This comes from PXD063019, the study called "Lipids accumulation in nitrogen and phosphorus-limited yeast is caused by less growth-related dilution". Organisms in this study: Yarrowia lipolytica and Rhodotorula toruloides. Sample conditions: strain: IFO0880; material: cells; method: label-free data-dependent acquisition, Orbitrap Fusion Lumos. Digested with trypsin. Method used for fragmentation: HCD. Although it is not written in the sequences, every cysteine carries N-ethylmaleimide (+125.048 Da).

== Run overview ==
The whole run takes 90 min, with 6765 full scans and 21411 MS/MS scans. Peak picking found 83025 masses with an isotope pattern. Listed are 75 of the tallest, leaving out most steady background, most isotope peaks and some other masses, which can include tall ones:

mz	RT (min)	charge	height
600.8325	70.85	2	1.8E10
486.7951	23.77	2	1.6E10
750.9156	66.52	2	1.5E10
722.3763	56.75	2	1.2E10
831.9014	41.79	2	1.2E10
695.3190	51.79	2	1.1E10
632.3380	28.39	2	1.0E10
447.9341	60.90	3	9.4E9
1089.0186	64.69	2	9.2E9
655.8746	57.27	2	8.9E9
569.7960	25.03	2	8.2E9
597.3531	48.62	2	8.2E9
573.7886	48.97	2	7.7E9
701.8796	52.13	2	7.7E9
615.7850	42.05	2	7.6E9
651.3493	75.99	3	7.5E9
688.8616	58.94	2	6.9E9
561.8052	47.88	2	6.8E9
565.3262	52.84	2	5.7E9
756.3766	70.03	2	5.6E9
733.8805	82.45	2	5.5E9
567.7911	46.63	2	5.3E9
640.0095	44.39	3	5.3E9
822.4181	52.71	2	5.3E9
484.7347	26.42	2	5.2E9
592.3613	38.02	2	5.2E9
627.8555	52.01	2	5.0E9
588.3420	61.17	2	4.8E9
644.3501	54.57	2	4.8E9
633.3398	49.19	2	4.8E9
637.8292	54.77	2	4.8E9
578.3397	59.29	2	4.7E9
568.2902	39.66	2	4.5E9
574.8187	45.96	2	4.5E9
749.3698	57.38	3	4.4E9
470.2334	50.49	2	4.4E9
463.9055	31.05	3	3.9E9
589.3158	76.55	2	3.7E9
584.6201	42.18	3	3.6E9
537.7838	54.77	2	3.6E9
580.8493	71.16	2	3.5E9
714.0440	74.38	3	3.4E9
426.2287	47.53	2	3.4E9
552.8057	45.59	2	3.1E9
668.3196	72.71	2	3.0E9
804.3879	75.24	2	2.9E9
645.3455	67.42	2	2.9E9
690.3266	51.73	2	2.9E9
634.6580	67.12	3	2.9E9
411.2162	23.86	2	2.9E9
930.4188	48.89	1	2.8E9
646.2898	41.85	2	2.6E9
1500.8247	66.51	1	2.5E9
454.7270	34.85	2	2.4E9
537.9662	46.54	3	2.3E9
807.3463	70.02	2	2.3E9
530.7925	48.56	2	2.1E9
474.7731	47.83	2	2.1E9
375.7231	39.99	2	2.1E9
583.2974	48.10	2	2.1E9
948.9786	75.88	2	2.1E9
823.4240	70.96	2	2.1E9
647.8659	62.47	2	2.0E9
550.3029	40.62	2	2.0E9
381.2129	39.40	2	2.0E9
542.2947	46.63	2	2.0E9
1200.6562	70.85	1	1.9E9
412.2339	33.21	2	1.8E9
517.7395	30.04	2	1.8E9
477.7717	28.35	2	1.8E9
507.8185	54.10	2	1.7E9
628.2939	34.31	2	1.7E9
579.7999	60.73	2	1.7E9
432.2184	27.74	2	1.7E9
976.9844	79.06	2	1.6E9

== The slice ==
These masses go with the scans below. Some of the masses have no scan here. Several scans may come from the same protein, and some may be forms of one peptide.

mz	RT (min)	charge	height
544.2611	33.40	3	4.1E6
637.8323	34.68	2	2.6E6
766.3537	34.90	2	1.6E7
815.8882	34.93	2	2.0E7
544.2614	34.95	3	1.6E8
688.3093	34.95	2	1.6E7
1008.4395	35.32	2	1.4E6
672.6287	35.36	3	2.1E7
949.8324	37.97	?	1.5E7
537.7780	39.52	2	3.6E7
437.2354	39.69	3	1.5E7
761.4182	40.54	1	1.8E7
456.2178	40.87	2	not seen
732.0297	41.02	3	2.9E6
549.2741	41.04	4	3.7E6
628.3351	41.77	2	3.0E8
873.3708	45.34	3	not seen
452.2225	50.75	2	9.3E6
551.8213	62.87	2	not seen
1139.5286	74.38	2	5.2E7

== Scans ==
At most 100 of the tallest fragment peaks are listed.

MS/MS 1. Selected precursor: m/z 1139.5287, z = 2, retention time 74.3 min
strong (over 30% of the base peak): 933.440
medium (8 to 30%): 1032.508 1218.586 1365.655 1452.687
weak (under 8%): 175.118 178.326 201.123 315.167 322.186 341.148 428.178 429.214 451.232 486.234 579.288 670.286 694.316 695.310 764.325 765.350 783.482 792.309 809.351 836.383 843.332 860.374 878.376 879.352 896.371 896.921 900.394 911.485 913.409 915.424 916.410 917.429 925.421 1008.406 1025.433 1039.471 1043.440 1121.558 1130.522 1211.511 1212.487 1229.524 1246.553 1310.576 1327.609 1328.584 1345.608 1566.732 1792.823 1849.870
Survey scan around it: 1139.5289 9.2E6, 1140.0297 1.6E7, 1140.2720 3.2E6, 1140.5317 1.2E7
Ion assignments: y1 +R = 175.118 | y2 +F = 322.186 | y3 +E = 451.232 | y4 +Q = 579.288 | y5 +D = 694.316 | y6 +A = 765.350 | y7 +A = 836.383 | y8 +P = 933.440 | y9 +V = 1032.508 | y10 +W = 1218.586 | y11 +F = 1365.655 | y12 +S = 1452.687 | y13 +N = 1566.732 | y15 +PE = 1792.823 | y15^2 = 896.921 | y16 +G = 1849.870 | y16^2 = 925.421 | y18^2 +NN = 1039.471 | b2 +SL = 201.123 | b3 +N = 315.167 | b4 +N = 429.214 | b5 +G = 486.234 | b9 = 913.409 | b11 +FW = 1246.553 | b12 +V = 1345.608 | y8-H2O = 915.424 | y8-NH3 = 916.410 | b7-NH3 = 695.310 | b8-NH3 = 809.351 | b9-NH3 = 896.371 | b10-NH3 = 1043.440 | b11-NH3 = 1229.524 | b12-H2O = 1327.609 | b12-NH3 = 1328.584 | parent-H2O^2 = 1130.522 | int PEN = 341.148 | int PENS = 428.178
Sequence: SLNNGPENSFWVPAADQEFR
ID confidence: 99%
Also possible: none found
From: BY PROTMAP: gi|472587754|gb|EMS25250.1| plasma membrane protein [Rhodosporidium toruloides NP11] gi|647398814|emb|CDR43048.1| RHTO0S07e07294g1_1 [Rhodosporidium toruloides] (FGENESH: predicted gene_7.234, A0A0K3CGC3)

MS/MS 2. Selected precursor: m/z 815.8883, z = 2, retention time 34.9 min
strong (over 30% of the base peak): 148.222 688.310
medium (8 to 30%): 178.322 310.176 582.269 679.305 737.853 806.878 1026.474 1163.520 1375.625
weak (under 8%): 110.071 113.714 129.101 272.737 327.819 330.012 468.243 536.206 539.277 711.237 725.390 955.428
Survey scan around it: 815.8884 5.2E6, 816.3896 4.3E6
Ion assignments: y2 +YK = 310.176 | y5 +AGT = 539.277 | y7 +SV = 725.390 | y9 +DD = 955.428 | y10 +A = 1026.474 | y13 +PDH = 1375.625 | y13^2 = 688.310 | y14^2 +V = 737.853 | b5 = 468.243 | b12 = 1163.520 | b12^2 = 582.269 | y13-H2O^2 = 679.305 | a2 = 129.101 | parent-H2O^2 = 806.878 | int PDHAD = 536.206 | imm(H) = 110.071
Sequence: VGVPDHADDSVAGTYK
ID confidence: 99%
Also possible: none found
From: BY PROTMAP: gi|472587754|gb|EMS25250.1| plasma membrane protein [Rhodosporidium toruloides NP11] gi|647398814|emb|CDR43048.1| RHTO0S07e07294g1_1 [Rhodosporidium toruloides] (FGENESH: predicted gene_7.234, A0A0K3CGC3)

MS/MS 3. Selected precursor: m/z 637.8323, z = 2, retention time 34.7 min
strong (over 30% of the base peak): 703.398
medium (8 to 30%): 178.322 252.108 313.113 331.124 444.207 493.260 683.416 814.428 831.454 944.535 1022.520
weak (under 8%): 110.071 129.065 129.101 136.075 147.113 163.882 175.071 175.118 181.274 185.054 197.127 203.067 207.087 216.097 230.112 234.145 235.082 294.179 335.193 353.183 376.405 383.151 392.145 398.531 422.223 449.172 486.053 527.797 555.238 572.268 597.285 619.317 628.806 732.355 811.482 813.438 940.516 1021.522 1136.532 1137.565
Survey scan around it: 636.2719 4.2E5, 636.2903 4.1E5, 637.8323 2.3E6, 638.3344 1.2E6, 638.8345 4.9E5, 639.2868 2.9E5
Ion assignments: y1 +K = 147.113 | y2 +S = 234.145 | y3 +T = 335.193 | y4 +S = 422.223 | y5 +A = 493.260 | y7 +PI = 703.398 | y8 +Q = 831.454 | y9 +L = 944.535 | b2 +DS = 203.067 | b3 +Q = 331.124 | b4 +L = 444.207 | b5 +Q = 572.268 | y1-H2O = 129.101 | y8-H2O = 813.438 | y8-NH3 = 814.428 | y10-H2O^2 = 527.797 | b2-H2O = 185.054 | b3-H2O = 313.113 | b5-NH3 = 555.238 | a2 = 175.071 | int SQ = 216.097
Sequence: DSQLQPIASTSK
ID confidence: 99%
Also possible: none found
From: DNA mismatch repair protein MSH3 (AAT19DRAFT_15238, A0A2T0A6M3)

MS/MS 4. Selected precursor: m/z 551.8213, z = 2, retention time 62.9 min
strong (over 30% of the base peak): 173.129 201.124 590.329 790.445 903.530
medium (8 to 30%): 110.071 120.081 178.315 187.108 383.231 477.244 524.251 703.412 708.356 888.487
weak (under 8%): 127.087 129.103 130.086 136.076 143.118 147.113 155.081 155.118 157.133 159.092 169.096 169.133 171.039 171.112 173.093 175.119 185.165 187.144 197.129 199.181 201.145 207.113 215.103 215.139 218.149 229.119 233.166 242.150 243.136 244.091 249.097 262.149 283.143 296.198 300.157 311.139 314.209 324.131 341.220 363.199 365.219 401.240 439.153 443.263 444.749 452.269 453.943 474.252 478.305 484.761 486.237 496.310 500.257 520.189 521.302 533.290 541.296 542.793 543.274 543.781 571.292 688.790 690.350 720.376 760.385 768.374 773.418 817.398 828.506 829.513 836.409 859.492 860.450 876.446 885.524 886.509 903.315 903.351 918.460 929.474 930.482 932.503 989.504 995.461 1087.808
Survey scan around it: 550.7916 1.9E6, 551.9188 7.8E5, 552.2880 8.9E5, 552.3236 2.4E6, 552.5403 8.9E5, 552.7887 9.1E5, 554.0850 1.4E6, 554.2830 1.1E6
Ion assignments: -
Sequence: unknown

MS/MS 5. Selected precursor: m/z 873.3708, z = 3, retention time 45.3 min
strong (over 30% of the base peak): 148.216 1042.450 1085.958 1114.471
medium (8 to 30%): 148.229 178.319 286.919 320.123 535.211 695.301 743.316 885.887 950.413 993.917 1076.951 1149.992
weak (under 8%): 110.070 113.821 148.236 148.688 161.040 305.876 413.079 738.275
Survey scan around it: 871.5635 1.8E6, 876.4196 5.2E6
Ion assignments: y14^2 = 743.316 | y17^2 +GLD = 885.887 | y18^2 +E = 950.413 | y19^2 +S = 993.917 | y20^2 +P = 1042.450 | y21^2 +S = 1085.958 | y22^2 +G = 1114.471 | y23^2 +A = 1149.992 | b3 +FGD = 320.123 | b6 +AGS = 535.211 | y21-H2O^2 = 1076.951
Sequence: FGDAGSPSEGLDYGGGGDDYDRSPAR
ID confidence: 90%
Also possible: none found
From: Pre-mRNA polyadenylation factor Fip1 domain-containing protein (FGENESH: predicted gene_1.552, A0A0K3CC11)

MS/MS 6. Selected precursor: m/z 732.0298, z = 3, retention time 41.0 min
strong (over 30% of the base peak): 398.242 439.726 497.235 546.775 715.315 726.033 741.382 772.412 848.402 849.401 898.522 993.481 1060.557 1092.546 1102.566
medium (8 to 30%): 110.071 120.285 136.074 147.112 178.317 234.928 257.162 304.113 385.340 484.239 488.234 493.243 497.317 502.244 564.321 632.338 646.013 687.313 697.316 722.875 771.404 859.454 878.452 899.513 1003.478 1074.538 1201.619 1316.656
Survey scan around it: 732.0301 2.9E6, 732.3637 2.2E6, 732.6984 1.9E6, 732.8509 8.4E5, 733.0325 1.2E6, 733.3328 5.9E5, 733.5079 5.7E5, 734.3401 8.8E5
Ion assignments: y1 +K = 147.112 | y4 +PGP = 398.242 | y5 +V = 497.317 | y7 +ED = 741.382 | y8 +H = 878.452 | y8^2 = 439.726 | y9 +D = 993.481 | y9^2 = 497.235 | y10 +V = 1092.546 | y10^2 = 546.775 | b8 = 1003.478 | b8^2 = 502.244 | b9 +V = 1102.566 | b10 +V = 1201.619 | b11 +D = 1316.656 | b14^2 +HED = 849.401 | y9-H2O^2 = 488.234 | y10-H2O = 1074.538 | b8-H2O^2 = 493.243 | parent-H2O^3 = 726.033 | imm(H) = 110.071 | imm(Y) = 136.074
Sequence: EEYRPVQTVVDHEDVPGPK
ID confidence: 90%
Also possible: none found
From: BY PROTMAP: gi|472587754|gb|EMS25250.1| plasma membrane protein [Rhodosporidium toruloides NP11] gi|647398814|emb|CDR43048.1| RHTO0S07e07294g1_1 [Rhodosporidium toruloides] (FGENESH: predicted gene_7.234, A0A0K3CGC3)

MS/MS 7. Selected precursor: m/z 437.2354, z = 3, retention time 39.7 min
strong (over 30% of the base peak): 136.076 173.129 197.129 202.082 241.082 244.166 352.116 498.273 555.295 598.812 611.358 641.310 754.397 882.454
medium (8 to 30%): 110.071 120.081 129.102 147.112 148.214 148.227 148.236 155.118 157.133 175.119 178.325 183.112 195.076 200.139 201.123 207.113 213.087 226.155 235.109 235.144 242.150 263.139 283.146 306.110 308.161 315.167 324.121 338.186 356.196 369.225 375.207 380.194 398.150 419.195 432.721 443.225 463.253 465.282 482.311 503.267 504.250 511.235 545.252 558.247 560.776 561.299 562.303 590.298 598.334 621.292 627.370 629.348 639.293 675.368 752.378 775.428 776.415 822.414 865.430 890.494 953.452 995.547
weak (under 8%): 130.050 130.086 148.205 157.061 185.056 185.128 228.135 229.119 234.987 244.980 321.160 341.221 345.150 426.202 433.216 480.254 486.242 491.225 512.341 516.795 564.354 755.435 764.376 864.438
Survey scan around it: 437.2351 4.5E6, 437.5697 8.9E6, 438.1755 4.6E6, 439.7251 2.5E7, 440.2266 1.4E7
Ion assignments: y1 +K = 147.112 | y2 +P = 244.166 | y3 +M = 375.207 | y4 +E = 504.250 | y5 +H = 641.310 | y5^2 = 321.160 | y6 +I = 754.397 | y7 +Q = 882.454 | y8 +L = 995.547 | y8^2 = 498.273 | y9^2 +N = 555.295 | y10^2 +S = 598.812 | b2 +LS = 201.123 | b3 +N = 315.167 | y1-H2O = 129.102 | y1-NH3 = 130.086 | y2-H2O = 226.155 | y4-H2O = 486.242 | y7-H2O = 864.438 | y7-NH3 = 865.430 | y7-H2O^2 = 432.721 | y7-NH3^2 = 433.216 | y10-NH3^2 = 590.298 | b2-H2O = 183.112 | a2 = 173.129 | int NLQ = 356.196 | int IHE = 380.194 | int HEM = 398.150 | int SNLQ = 443.225 | int IHEM = 511.235 | imm(H) = 110.071
Sequence: LSNLQIHEMPK
ID confidence: 99%
Also possible: none found
From: BY PROTMAP: gi|472587754|gb|EMS25250.1| plasma membrane protein [Rhodosporidium toruloides NP11] gi|647398814|emb|CDR43048.1| RHTO0S07e07294g1_1 [Rhodosporidium toruloides] (FGENESH: predicted gene_7.234, A0A0K3CGC3)

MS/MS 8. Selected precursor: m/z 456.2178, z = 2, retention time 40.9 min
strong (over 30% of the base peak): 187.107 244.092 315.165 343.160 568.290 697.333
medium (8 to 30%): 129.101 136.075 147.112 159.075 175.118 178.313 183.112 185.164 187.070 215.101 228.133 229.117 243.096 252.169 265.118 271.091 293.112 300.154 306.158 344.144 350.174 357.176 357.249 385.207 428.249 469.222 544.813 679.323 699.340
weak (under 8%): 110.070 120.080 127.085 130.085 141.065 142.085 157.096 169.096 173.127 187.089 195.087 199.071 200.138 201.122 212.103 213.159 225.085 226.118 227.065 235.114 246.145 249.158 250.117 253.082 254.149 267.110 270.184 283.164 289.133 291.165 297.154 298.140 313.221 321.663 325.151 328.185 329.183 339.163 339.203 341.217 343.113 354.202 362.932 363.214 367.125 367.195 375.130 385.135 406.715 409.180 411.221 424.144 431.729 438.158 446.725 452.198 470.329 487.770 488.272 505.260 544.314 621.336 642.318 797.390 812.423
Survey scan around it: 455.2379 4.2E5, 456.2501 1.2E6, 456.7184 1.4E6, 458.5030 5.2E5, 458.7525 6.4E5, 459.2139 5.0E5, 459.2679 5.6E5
Ion assignments: y1 +R = 175.118 | y2 +M = 306.158 | y3 +Y = 469.222 | y4 +V = 568.290 | y5 +E = 697.333 | b2 +DV = 215.101 | b3 +E = 344.144 | y2-NH3 = 289.133 | y3-NH3 = 452.198 | y5-H2O = 679.323 | a2 = 187.107 | int VEV = 328.185 | imm(Y) = 136.075
Sequence: DVEVYMR
ID confidence: 75%
Also possible: none found
From: BY PROTMAP: gi|472583989|gb|EMS21605.1| 5'-Nucleotidase/apyrase family protein [Rhodosporidium toruloides NP11] gi|647400370|emb|CDR45765.1| RHTO0S11e04478g1_1 [Rhodosporidium toruloides] (FGENESH: predicted gene_3.172, A0A0K3CBF2), if the peptide is right

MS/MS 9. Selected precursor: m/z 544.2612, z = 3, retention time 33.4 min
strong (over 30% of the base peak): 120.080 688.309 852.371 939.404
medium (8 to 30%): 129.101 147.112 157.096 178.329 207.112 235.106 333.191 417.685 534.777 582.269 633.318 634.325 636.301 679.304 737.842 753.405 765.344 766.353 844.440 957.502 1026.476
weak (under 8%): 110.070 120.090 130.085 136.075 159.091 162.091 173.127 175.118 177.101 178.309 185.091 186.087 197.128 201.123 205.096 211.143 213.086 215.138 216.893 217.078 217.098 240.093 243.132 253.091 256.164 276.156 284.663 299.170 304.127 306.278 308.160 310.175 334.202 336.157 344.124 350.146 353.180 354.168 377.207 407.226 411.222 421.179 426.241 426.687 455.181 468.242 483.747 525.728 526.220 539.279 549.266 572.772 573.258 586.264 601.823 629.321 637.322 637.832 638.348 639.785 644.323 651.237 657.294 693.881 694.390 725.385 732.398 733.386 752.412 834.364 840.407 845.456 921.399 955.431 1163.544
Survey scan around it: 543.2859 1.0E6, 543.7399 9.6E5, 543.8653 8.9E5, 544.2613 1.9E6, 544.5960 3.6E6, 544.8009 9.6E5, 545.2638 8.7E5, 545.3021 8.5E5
Same neutral mass as scan 2, in a different charge state, but 2 min earlier. Shared peaks include that scan's b12^2, y2, y5, y7, y9, y10, y13^2 and y14^2.
Ion assignments: y1 +K = 147.112 | y2 +Y = 310.175 | y3 +T = 411.222 | y5 +AG = 539.279 | y6 +V = 638.348 | y7 +S = 725.385 | y8 +D = 840.407 | y9 +D = 955.431 | y10 +A = 1026.476 | y12^2 +DH = 639.785 | y13^2 +P = 688.309 | y14^2 +V = 737.842 | y15^2 +G = 766.353 | b2 +VG = 157.096 | b3 +V = 256.164 | b5 +PD = 468.242 | b12 = 1163.544 | b12^2 = 582.269 | y1-NH3 = 130.085 | y13-H2O^2 = 679.304 | b12-H2O^2 = 573.258 | a2 = 129.101 | int PDH = 350.146 | int PDHA = 421.179 | int PDHADD = 651.237 | imm(H) = 110.070 | imm(Y) = 136.075
Sequence: VGVPDHADDSVAGTYK
ID confidence: 99%
Also possible: none found
From: BY PROTMAP: gi|472587754|gb|EMS25250.1| plasma membrane protein [Rhodosporidium toruloides NP11] gi|647398814|emb|CDR43048.1| RHTO0S07e07294g1_1 [Rhodosporidium toruloides] (FGENESH: predicted gene_7.234, A0A0K3CGC3)

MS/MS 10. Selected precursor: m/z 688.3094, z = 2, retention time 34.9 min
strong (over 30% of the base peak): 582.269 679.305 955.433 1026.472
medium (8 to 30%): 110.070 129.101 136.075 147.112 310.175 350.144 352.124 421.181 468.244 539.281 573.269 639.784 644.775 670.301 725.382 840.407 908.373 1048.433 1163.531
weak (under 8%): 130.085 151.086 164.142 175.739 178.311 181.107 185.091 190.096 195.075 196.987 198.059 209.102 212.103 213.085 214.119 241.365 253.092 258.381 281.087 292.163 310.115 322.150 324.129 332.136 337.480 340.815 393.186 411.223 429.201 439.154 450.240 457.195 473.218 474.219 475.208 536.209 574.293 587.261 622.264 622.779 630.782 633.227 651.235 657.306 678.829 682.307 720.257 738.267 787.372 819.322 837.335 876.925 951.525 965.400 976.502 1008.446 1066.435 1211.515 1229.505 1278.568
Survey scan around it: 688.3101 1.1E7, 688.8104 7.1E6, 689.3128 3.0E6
Relative to scan 9, the neutral mass is about 255.16 Da lighter. Shared peaks include that scan's y2, y3, y5, y7, y8, y9, y10 and y12^2. Moved by the same mass: that scan's b5 to 213.085 (b2 here), b12 to 908.373 (b9 here).
Ion assignments: y1 +K = 147.112 | y2 +Y = 310.175 | y3 +T = 411.223 | y4 +G = 468.244 | y5 +A = 539.281 | y7 +SV = 725.382 | y8 +D = 840.407 | y9 +D = 955.433 | y10 +A = 1026.472 | y11 +H = 1163.531 | y11^2 = 582.269 | y12^2 +D = 639.784 | b2 +PD = 213.085 | b3 +H = 350.144 | b4 +A = 421.181 | b5 +D = 536.209 | b6 +D = 651.235 | b7 +S = 738.267 | b8 +V = 837.335 | b9 +A = 908.373 | b10 +G = 965.400 | b11 +T = 1066.435 | b12 +Y = 1229.505 | y1-H2O = 129.101 | y1-NH3 = 130.085 | y2-H2O = 292.163 | y12-H2O^2 = 630.782 | b2-H2O = 195.075 | b3-H2O = 332.136 | b6-H2O = 633.227 | b7-H2O = 720.257 | b8-H2O = 819.322 | b11-H2O = 1048.433 | a2 = 185.091 | a3 = 322.150 | a4 = 393.186 | parent-H2O^2 = 679.305 | int HA-CO = 181.107 | int HA = 209.102 | int DH = 253.092 | int DHA = 324.129 | int DHAD = 439.154 | imm(H) = 110.070 | imm(Y) = 136.075
Sequence: PDHADDSVAGTYK
ID confidence: 99%
Also possible: none found
From: BY PROTMAP: gi|472587754|gb|EMS25250.1| plasma membrane protein [Rhodosporidium toruloides NP11] gi|647398814|emb|CDR43048.1| RHTO0S07e07294g1_1 [Rhodosporidium toruloides] (FGENESH: predicted gene_7.234, A0A0K3CGC3)

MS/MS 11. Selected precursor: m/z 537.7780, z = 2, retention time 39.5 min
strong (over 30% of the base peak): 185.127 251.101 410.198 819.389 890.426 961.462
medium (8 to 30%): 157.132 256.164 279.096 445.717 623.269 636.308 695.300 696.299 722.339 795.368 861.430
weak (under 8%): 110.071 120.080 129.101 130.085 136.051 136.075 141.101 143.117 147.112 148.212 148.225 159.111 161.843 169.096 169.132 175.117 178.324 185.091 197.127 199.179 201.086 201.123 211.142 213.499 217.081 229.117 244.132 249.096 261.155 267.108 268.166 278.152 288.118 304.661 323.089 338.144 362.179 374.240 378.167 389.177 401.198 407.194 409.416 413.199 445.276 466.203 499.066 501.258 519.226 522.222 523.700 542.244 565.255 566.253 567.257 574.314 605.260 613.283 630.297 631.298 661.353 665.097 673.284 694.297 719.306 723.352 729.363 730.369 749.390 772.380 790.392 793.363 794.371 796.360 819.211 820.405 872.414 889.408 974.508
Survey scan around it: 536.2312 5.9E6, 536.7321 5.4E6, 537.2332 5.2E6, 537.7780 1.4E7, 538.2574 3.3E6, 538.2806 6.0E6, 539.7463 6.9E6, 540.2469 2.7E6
Ion assignments: y1 +K = 147.112 | y2 +M = 278.152 | y3 +E = 407.194 | y4 +D = 522.222 | y5 +T = 623.269 | y6 +V = 722.339 | y7 +P = 819.389 | y7^2 = 410.198 | y8 +A = 890.426 | y8^2 = 445.717 | y9 +A = 961.462 | b2 +IA = 185.127 | b3 +A = 256.164 | y1-H2O = 129.101 | y1-NH3 = 130.085 | y5-H2O = 605.260 | y8-H2O = 872.414 | a2 = 157.132 | int AP-CO = 141.101 | int AP = 169.096 | int PV-CO = 169.132 | int PV = 197.127 | int VT = 201.123 | int TD = 217.081 | int APV = 268.166 | int PVTD = 413.199 | int PVTDE = 542.244 | int PVTDEM = 673.284
Sequence: IAAPVTDEMK
ID confidence: 99%
Also possible: none found
From: BY PROTMAP: gi|472587754|gb|EMS25250.1| plasma membrane protein [Rhodosporidium toruloides NP11] gi|647398814|emb|CDR43048.1| RHTO0S07e07294g1_1 [Rhodosporidium toruloides] (FGENESH: predicted gene_7.234, A0A0K3CGC3)
Probable co-eluting peptide: EHAQAVLAESEALNK, 3+, precursor 537.28. Ions: y2 = 261.155 | b2 = 267.108 | b3 = 338.144 | y3 = 374.240 | y4 = 445.276 | b4 = 466.203 | y5 = 574.314 | b6 = 636.308 | y6 = 661.353 | b7 = 749.390 | y7 = 790.392 | y8 = 861.430 | y9 = 974.508

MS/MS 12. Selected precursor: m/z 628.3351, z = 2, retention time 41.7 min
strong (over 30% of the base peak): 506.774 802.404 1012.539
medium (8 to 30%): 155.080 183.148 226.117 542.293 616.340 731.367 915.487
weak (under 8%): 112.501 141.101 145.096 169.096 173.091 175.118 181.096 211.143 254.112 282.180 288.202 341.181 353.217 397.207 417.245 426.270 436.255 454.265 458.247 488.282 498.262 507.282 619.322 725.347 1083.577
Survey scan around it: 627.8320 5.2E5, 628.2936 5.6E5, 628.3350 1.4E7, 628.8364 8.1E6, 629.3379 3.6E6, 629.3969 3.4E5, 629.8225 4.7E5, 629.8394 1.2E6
Ion assignments: y1 +R = 175.118 | y2 +L = 288.202 | y3 +E = 417.245 | y4 +A = 488.282 | y5 +Q = 616.340 | y6 +D = 731.367 | y7 +A = 802.404 | y8 +L = 915.487 | y8^2 = 458.247 | y9 +P = 1012.539 | y9^2 = 506.774 | y10 +A = 1083.577 | y10^2 = 542.293 | b2 +AT = 173.091 | b4 +AP = 341.181 | b5 +L = 454.265 | y9-NH3^2 = 498.262 | b2-H2O = 155.080 | b3-H2O = 226.117 | b5-H2O = 436.255 | a2 = 145.096 | a5 = 426.270 | int AP-CO = 141.101 | int AP = 169.096 | int PL-CO = 183.148 | int PL = 211.143 | int APL = 282.180 | int APLA = 353.217 | int PLAD = 397.207
Sequence: ATAPLADQAELR
ID confidence: 99%
Also possible: none found
From: BY PROTMAP: gi|472587754|gb|EMS25250.1| plasma membrane protein [Rhodosporidium toruloides NP11] gi|647398814|emb|CDR43048.1| RHTO0S07e07294g1_1 [Rhodosporidium toruloides] (FGENESH: predicted gene_7.234, A0A0K3CGC3)

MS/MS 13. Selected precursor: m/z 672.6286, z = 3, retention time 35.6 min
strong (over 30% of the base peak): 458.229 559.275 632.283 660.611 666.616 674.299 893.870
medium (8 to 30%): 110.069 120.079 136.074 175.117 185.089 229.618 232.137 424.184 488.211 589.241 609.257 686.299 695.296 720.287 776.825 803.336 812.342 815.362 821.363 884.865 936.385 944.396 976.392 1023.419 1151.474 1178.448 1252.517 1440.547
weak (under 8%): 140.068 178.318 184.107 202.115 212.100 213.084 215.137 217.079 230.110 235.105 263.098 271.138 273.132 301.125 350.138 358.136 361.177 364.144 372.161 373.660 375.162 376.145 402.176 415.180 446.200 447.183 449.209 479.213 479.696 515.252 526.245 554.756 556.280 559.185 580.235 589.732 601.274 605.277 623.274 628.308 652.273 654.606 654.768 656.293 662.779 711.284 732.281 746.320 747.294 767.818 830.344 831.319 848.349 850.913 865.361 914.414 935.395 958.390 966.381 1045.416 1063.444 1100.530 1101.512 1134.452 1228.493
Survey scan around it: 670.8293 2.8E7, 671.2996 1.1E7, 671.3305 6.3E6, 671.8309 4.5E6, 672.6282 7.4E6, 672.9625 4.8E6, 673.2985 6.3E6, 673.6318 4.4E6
Ion assignments: y1 +R = 175.117 | y2 +G = 232.137 | y3 +E = 361.177 | y4 +P = 458.229 | y4^2 = 229.618 | y5 +T = 559.275 | y6 +D = 674.299 | y7 +F = 821.363 | y8 +D = 936.385 | y9 +S = 1023.419 | y10 +Q = 1151.474 | y11 +T = 1252.517 | y12^2 +H = 695.296 | y13^2 +Y = 776.825 | y14^2 +A = 812.342 | y15^2 +Y = 893.870 | y16^2 +T = 944.396 | b2 +QT = 230.110 | y5-H2O^2 = 271.138 | y6-H2O = 656.293 | y10-NH3 = 1134.452 | y13-H2O^2 = 767.818 | y14-H2O^2 = 803.336 | y15-H2O^2 = 884.865 | y16-H2O^2 = 935.395 | b2-H2O = 212.100 | b2-NH3 = 213.084 | b3-H2O = 375.162 | b3-NH3 = 376.145 | b4-H2O = 446.200 | b4-NH3 = 447.183 | b5-H2O = 609.257 | b6-H2O = 746.320 | b6-NH3 = 747.294 | b6-H2O^2 = 373.660 | b7-NH3 = 848.349 | b7-H2O^2 = 424.184 | b8-NH3 = 976.392 | b8-H2O^2 = 488.211 | b10-NH3 = 1178.448 | b10-H2O^2 = 589.241 | b10-NH3^2 = 589.732 | b11-H2O^2 = 662.779 | b12-NH3 = 1440.547 | b12-H2O^2 = 720.287 | a2 = 202.115 | parent-H2O^3 = 666.616 | int DT = 217.079 | int YA = 235.105 | int DF = 263.098 | int YH-CO = 273.132 | int YH = 301.125 | int FDT = 364.144 | int AYH = 372.161 | imm(H) = 110.069 | imm(F) = 120.079 | imm(Y) = 136.074
Sequence: QTYAYHTQSDFDTPEGR
ID confidence: 99%
Also possible: none found
From: BY PROTMAP: gi|472583989|gb|EMS21605.1| 5'-Nucleotidase/apyrase family protein [Rhodosporidium toruloides NP11] gi|647400370|emb|CDR45765.1| RHTO0S11e04478g1_1 [Rhodosporidium toruloides] (FGENESH: predicted gene_3.172, A0A0K3CBF2)

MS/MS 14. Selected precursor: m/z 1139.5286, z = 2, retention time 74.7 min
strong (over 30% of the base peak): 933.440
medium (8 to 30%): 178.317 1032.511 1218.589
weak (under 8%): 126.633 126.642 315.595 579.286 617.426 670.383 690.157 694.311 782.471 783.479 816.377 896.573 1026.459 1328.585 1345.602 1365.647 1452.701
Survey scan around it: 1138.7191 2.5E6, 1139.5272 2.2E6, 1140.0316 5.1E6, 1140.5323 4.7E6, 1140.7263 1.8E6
Same precursor as scan 1 and at about the same time. Recurring here: that scan's b12, y4, y5, y8, y9, y10, y11 and y12.
Ion assignments: y4 = 579.286 | y5 +D = 694.311 | y8 +PAA = 933.440 | y9 +V = 1032.511 | y10 +W = 1218.589 | y11 +F = 1365.647 | y12 +S = 1452.701 | b12 = 1345.602 | b12-NH3 = 1328.585
Sequence: SLNNGPENSFWVPAADQEFR
ID confidence: 90%
Also possible: none found
From: BY PROTMAP: gi|472587754|gb|EMS25250.1| plasma membrane protein [Rhodosporidium toruloides NP11] gi|647398814|emb|CDR43048.1| RHTO0S07e07294g1_1 [Rhodosporidium toruloides] (FGENESH: predicted gene_7.234, A0A0K3CGC3)

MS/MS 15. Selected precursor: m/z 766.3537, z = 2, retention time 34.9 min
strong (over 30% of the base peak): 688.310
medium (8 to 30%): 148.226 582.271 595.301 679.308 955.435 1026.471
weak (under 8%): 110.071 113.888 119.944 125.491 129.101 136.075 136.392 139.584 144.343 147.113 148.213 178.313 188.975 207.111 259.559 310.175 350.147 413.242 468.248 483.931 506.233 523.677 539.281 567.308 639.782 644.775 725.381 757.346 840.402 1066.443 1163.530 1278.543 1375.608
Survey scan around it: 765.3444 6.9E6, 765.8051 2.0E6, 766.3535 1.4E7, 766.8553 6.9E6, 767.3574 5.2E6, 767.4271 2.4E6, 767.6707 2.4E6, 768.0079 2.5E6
Against scan 9, the neutral mass is about 99.07 Da lighter. The peaks in common include scan 9's y2, y5, y7, y8, y9, y10, y12^2 and y13^2.
Ion assignments: y1 +K = 147.113 | y2 +Y = 310.175 | y4 +GT = 468.248 | y5 +A = 539.281 | y7 +SV = 725.381 | y8 +D = 840.402 | y9 +D = 955.435 | y10 +A = 1026.471 | y11 +H = 1163.530 | y11^2 = 582.271 | y12^2 +D = 639.782 | y13 +P = 1375.608 | y13^2 = 688.310 | b5 = 506.233 | y13-H2O^2 = 679.308 | a2 = 129.101 | parent-H2O^2 = 757.346 | int PDH = 350.147 | imm(H) = 110.071 | imm(Y) = 136.075
Sequence: GVPDHADDSVAGTYK
ID confidence: 99%
Also possible: none found
From: BY PROTMAP: gi|472587754|gb|EMS25250.1| plasma membrane protein [Rhodosporidium toruloides NP11] gi|647398814|emb|CDR43048.1| RHTO0S07e07294g1_1 [Rhodosporidium toruloides] (FGENESH: predicted gene_7.234, A0A0K3CGC3)

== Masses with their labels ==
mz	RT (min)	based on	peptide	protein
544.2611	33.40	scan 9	VGVPDHADDSVAGTYK	BY PROTMAP: gi|472587754|gb|EMS25250.1| plasma membrane protein [Rhodosporidium toruloides NP11] gi|647398814|emb|CDR43048.1| RHTO0S07e07294g1_1 [Rhodosporidium toruloides] (A0A0K3CGC3)
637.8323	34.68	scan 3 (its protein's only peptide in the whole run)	DSQLQPIASTSK	DNA mismatch repair protein MSH3 (A0A2T0A6M3) (rests on one peptide)
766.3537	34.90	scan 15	GVPDHADDSVAGTYK	BY PROTMAP: gi|472587754|gb|EMS25250.1| plasma membrane protein [Rhodosporidium toruloides NP11] gi|647398814|emb|CDR43048.1| RHTO0S07e07294g1_1 [Rhodosporidium toruloides] (A0A0K3CGC3)
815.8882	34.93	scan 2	VGVPDHADDSVAGTYK	BY PROTMAP: gi|472587754|gb|EMS25250.1| plasma membrane protein [Rhodosporidium toruloides NP11] gi|647398814|emb|CDR43048.1| RHTO0S07e07294g1_1 [Rhodosporidium toruloides] (A0A0K3CGC3)
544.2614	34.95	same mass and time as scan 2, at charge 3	VGVPDHADDSVAGTYK	BY PROTMAP: gi|472587754|gb|EMS25250.1| plasma membrane protein [Rhodosporidium toruloides NP11] gi|647398814|emb|CDR43048.1| RHTO0S07e07294g1_1 [Rhodosporidium toruloides] (A0A0K3CGC3)
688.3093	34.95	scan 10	PDHADDSVAGTYK	BY PROTMAP: gi|472587754|gb|EMS25250.1| plasma membrane protein [Rhodosporidium toruloides NP11] gi|647398814|emb|CDR43048.1| RHTO0S07e07294g1_1 [Rhodosporidium toruloides] (A0A0K3CGC3)
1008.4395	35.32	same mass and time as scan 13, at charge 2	QTYAYHTQSDFDTPEGR	BY PROTMAP: gi|472583989|gb|EMS21605.1| 5'-Nucleotidase/apyrase family protein [Rhodosporidium toruloides NP11] gi|647400370|emb|CDR45765.1| RHTO0S11e04478g1_1 [Rhodosporidium toruloides] (A0A0K3CBF2)
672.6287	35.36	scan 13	QTYAYHTQSDFDTPEGR	BY PROTMAP: gi|472583989|gb|EMS21605.1| 5'-Nucleotidase/apyrase family protein [Rhodosporidium toruloides NP11] gi|647400370|emb|CDR45765.1| RHTO0S11e04478g1_1 [Rhodosporidium toruloides] (A0A0K3CBF2)
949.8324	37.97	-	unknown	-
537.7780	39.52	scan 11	IAAPVTDEMK	BY PROTMAP: gi|472587754|gb|EMS25250.1| plasma membrane protein [Rhodosporidium toruloides NP11] gi|647398814|emb|CDR43048.1| RHTO0S07e07294g1_1 [Rhodosporidium toruloides] (A0A0K3CGC3)
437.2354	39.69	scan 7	LSNLQIHEMPK	BY PROTMAP: gi|472587754|gb|EMS25250.1| plasma membrane protein [Rhodosporidium toruloides NP11] gi|647398814|emb|CDR43048.1| RHTO0S07e07294g1_1 [Rhodosporidium toruloides] (A0A0K3CGC3)
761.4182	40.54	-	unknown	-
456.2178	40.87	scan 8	DVEVYMR (uncertain)	BY PROTMAP: gi|472583989|gb|EMS21605.1| 5'-Nucleotidase/apyrase family protein [Rhodosporidium toruloides NP11] gi|647400370|emb|CDR45765.1| RHTO0S11e04478g1_1 [Rhodosporidium toruloides] (A0A0K3CBF2), if the peptide is right
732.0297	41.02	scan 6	EEYRPVQTVVDHEDVPGPK	BY PROTMAP: gi|472587754|gb|EMS25250.1| plasma membrane protein [Rhodosporidium toruloides NP11] gi|647398814|emb|CDR43048.1| RHTO0S07e07294g1_1 [Rhodosporidium toruloides] (A0A0K3CGC3)
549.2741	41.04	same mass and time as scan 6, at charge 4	EEYRPVQTVVDHEDVPGPK	BY PROTMAP: gi|472587754|gb|EMS25250.1| plasma membrane protein [Rhodosporidium toruloides NP11] gi|647398814|emb|CDR43048.1| RHTO0S07e07294g1_1 [Rhodosporidium toruloides] (A0A0K3CGC3)
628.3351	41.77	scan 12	ATAPLADQAELR	BY PROTMAP: gi|472587754|gb|EMS25250.1| plasma membrane protein [Rhodosporidium toruloides NP11] gi|647398814|emb|CDR43048.1| RHTO0S07e07294g1_1 [Rhodosporidium toruloides] (A0A0K3CGC3)
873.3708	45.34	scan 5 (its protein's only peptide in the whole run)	FGDAGSPSEGLDYGGGGDDYDRSPAR	Pre-mRNA polyadenylation factor Fip1 domain-containing protein (A0A0K3CC11) (rests on one peptide)
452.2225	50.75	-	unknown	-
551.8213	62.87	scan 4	unknown	-
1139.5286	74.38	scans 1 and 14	SLNNGPENSFWVPAADQEFR	BY PROTMAP: gi|472587754|gb|EMS25250.1| plasma membrane protein [Rhodosporidium toruloides NP11] gi|647398814|emb|CDR43048.1| RHTO0S07e07294g1_1 [Rhodosporidium toruloides] (A0A0K3CGC3)

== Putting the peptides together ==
- Scans 1, 2, 6, 7, 9, 10, 11, 12, 14 and 15: 8 peptides of BY PROTMAP: gi|472587754|gb|EMS25250.1| plasma membrane protein [Rhodosporidium toruloides NP11] gi|647398814|emb|CDR43048.1| RHTO0S07e07294g1_1 [Rhodosporidium toruloides] (FGENESH: predicted gene_7.234, A0A0K3CGC3). These scans cover residues 32-43, 46-80, 161-171, 219-238 and 309-318 of its 698 residues.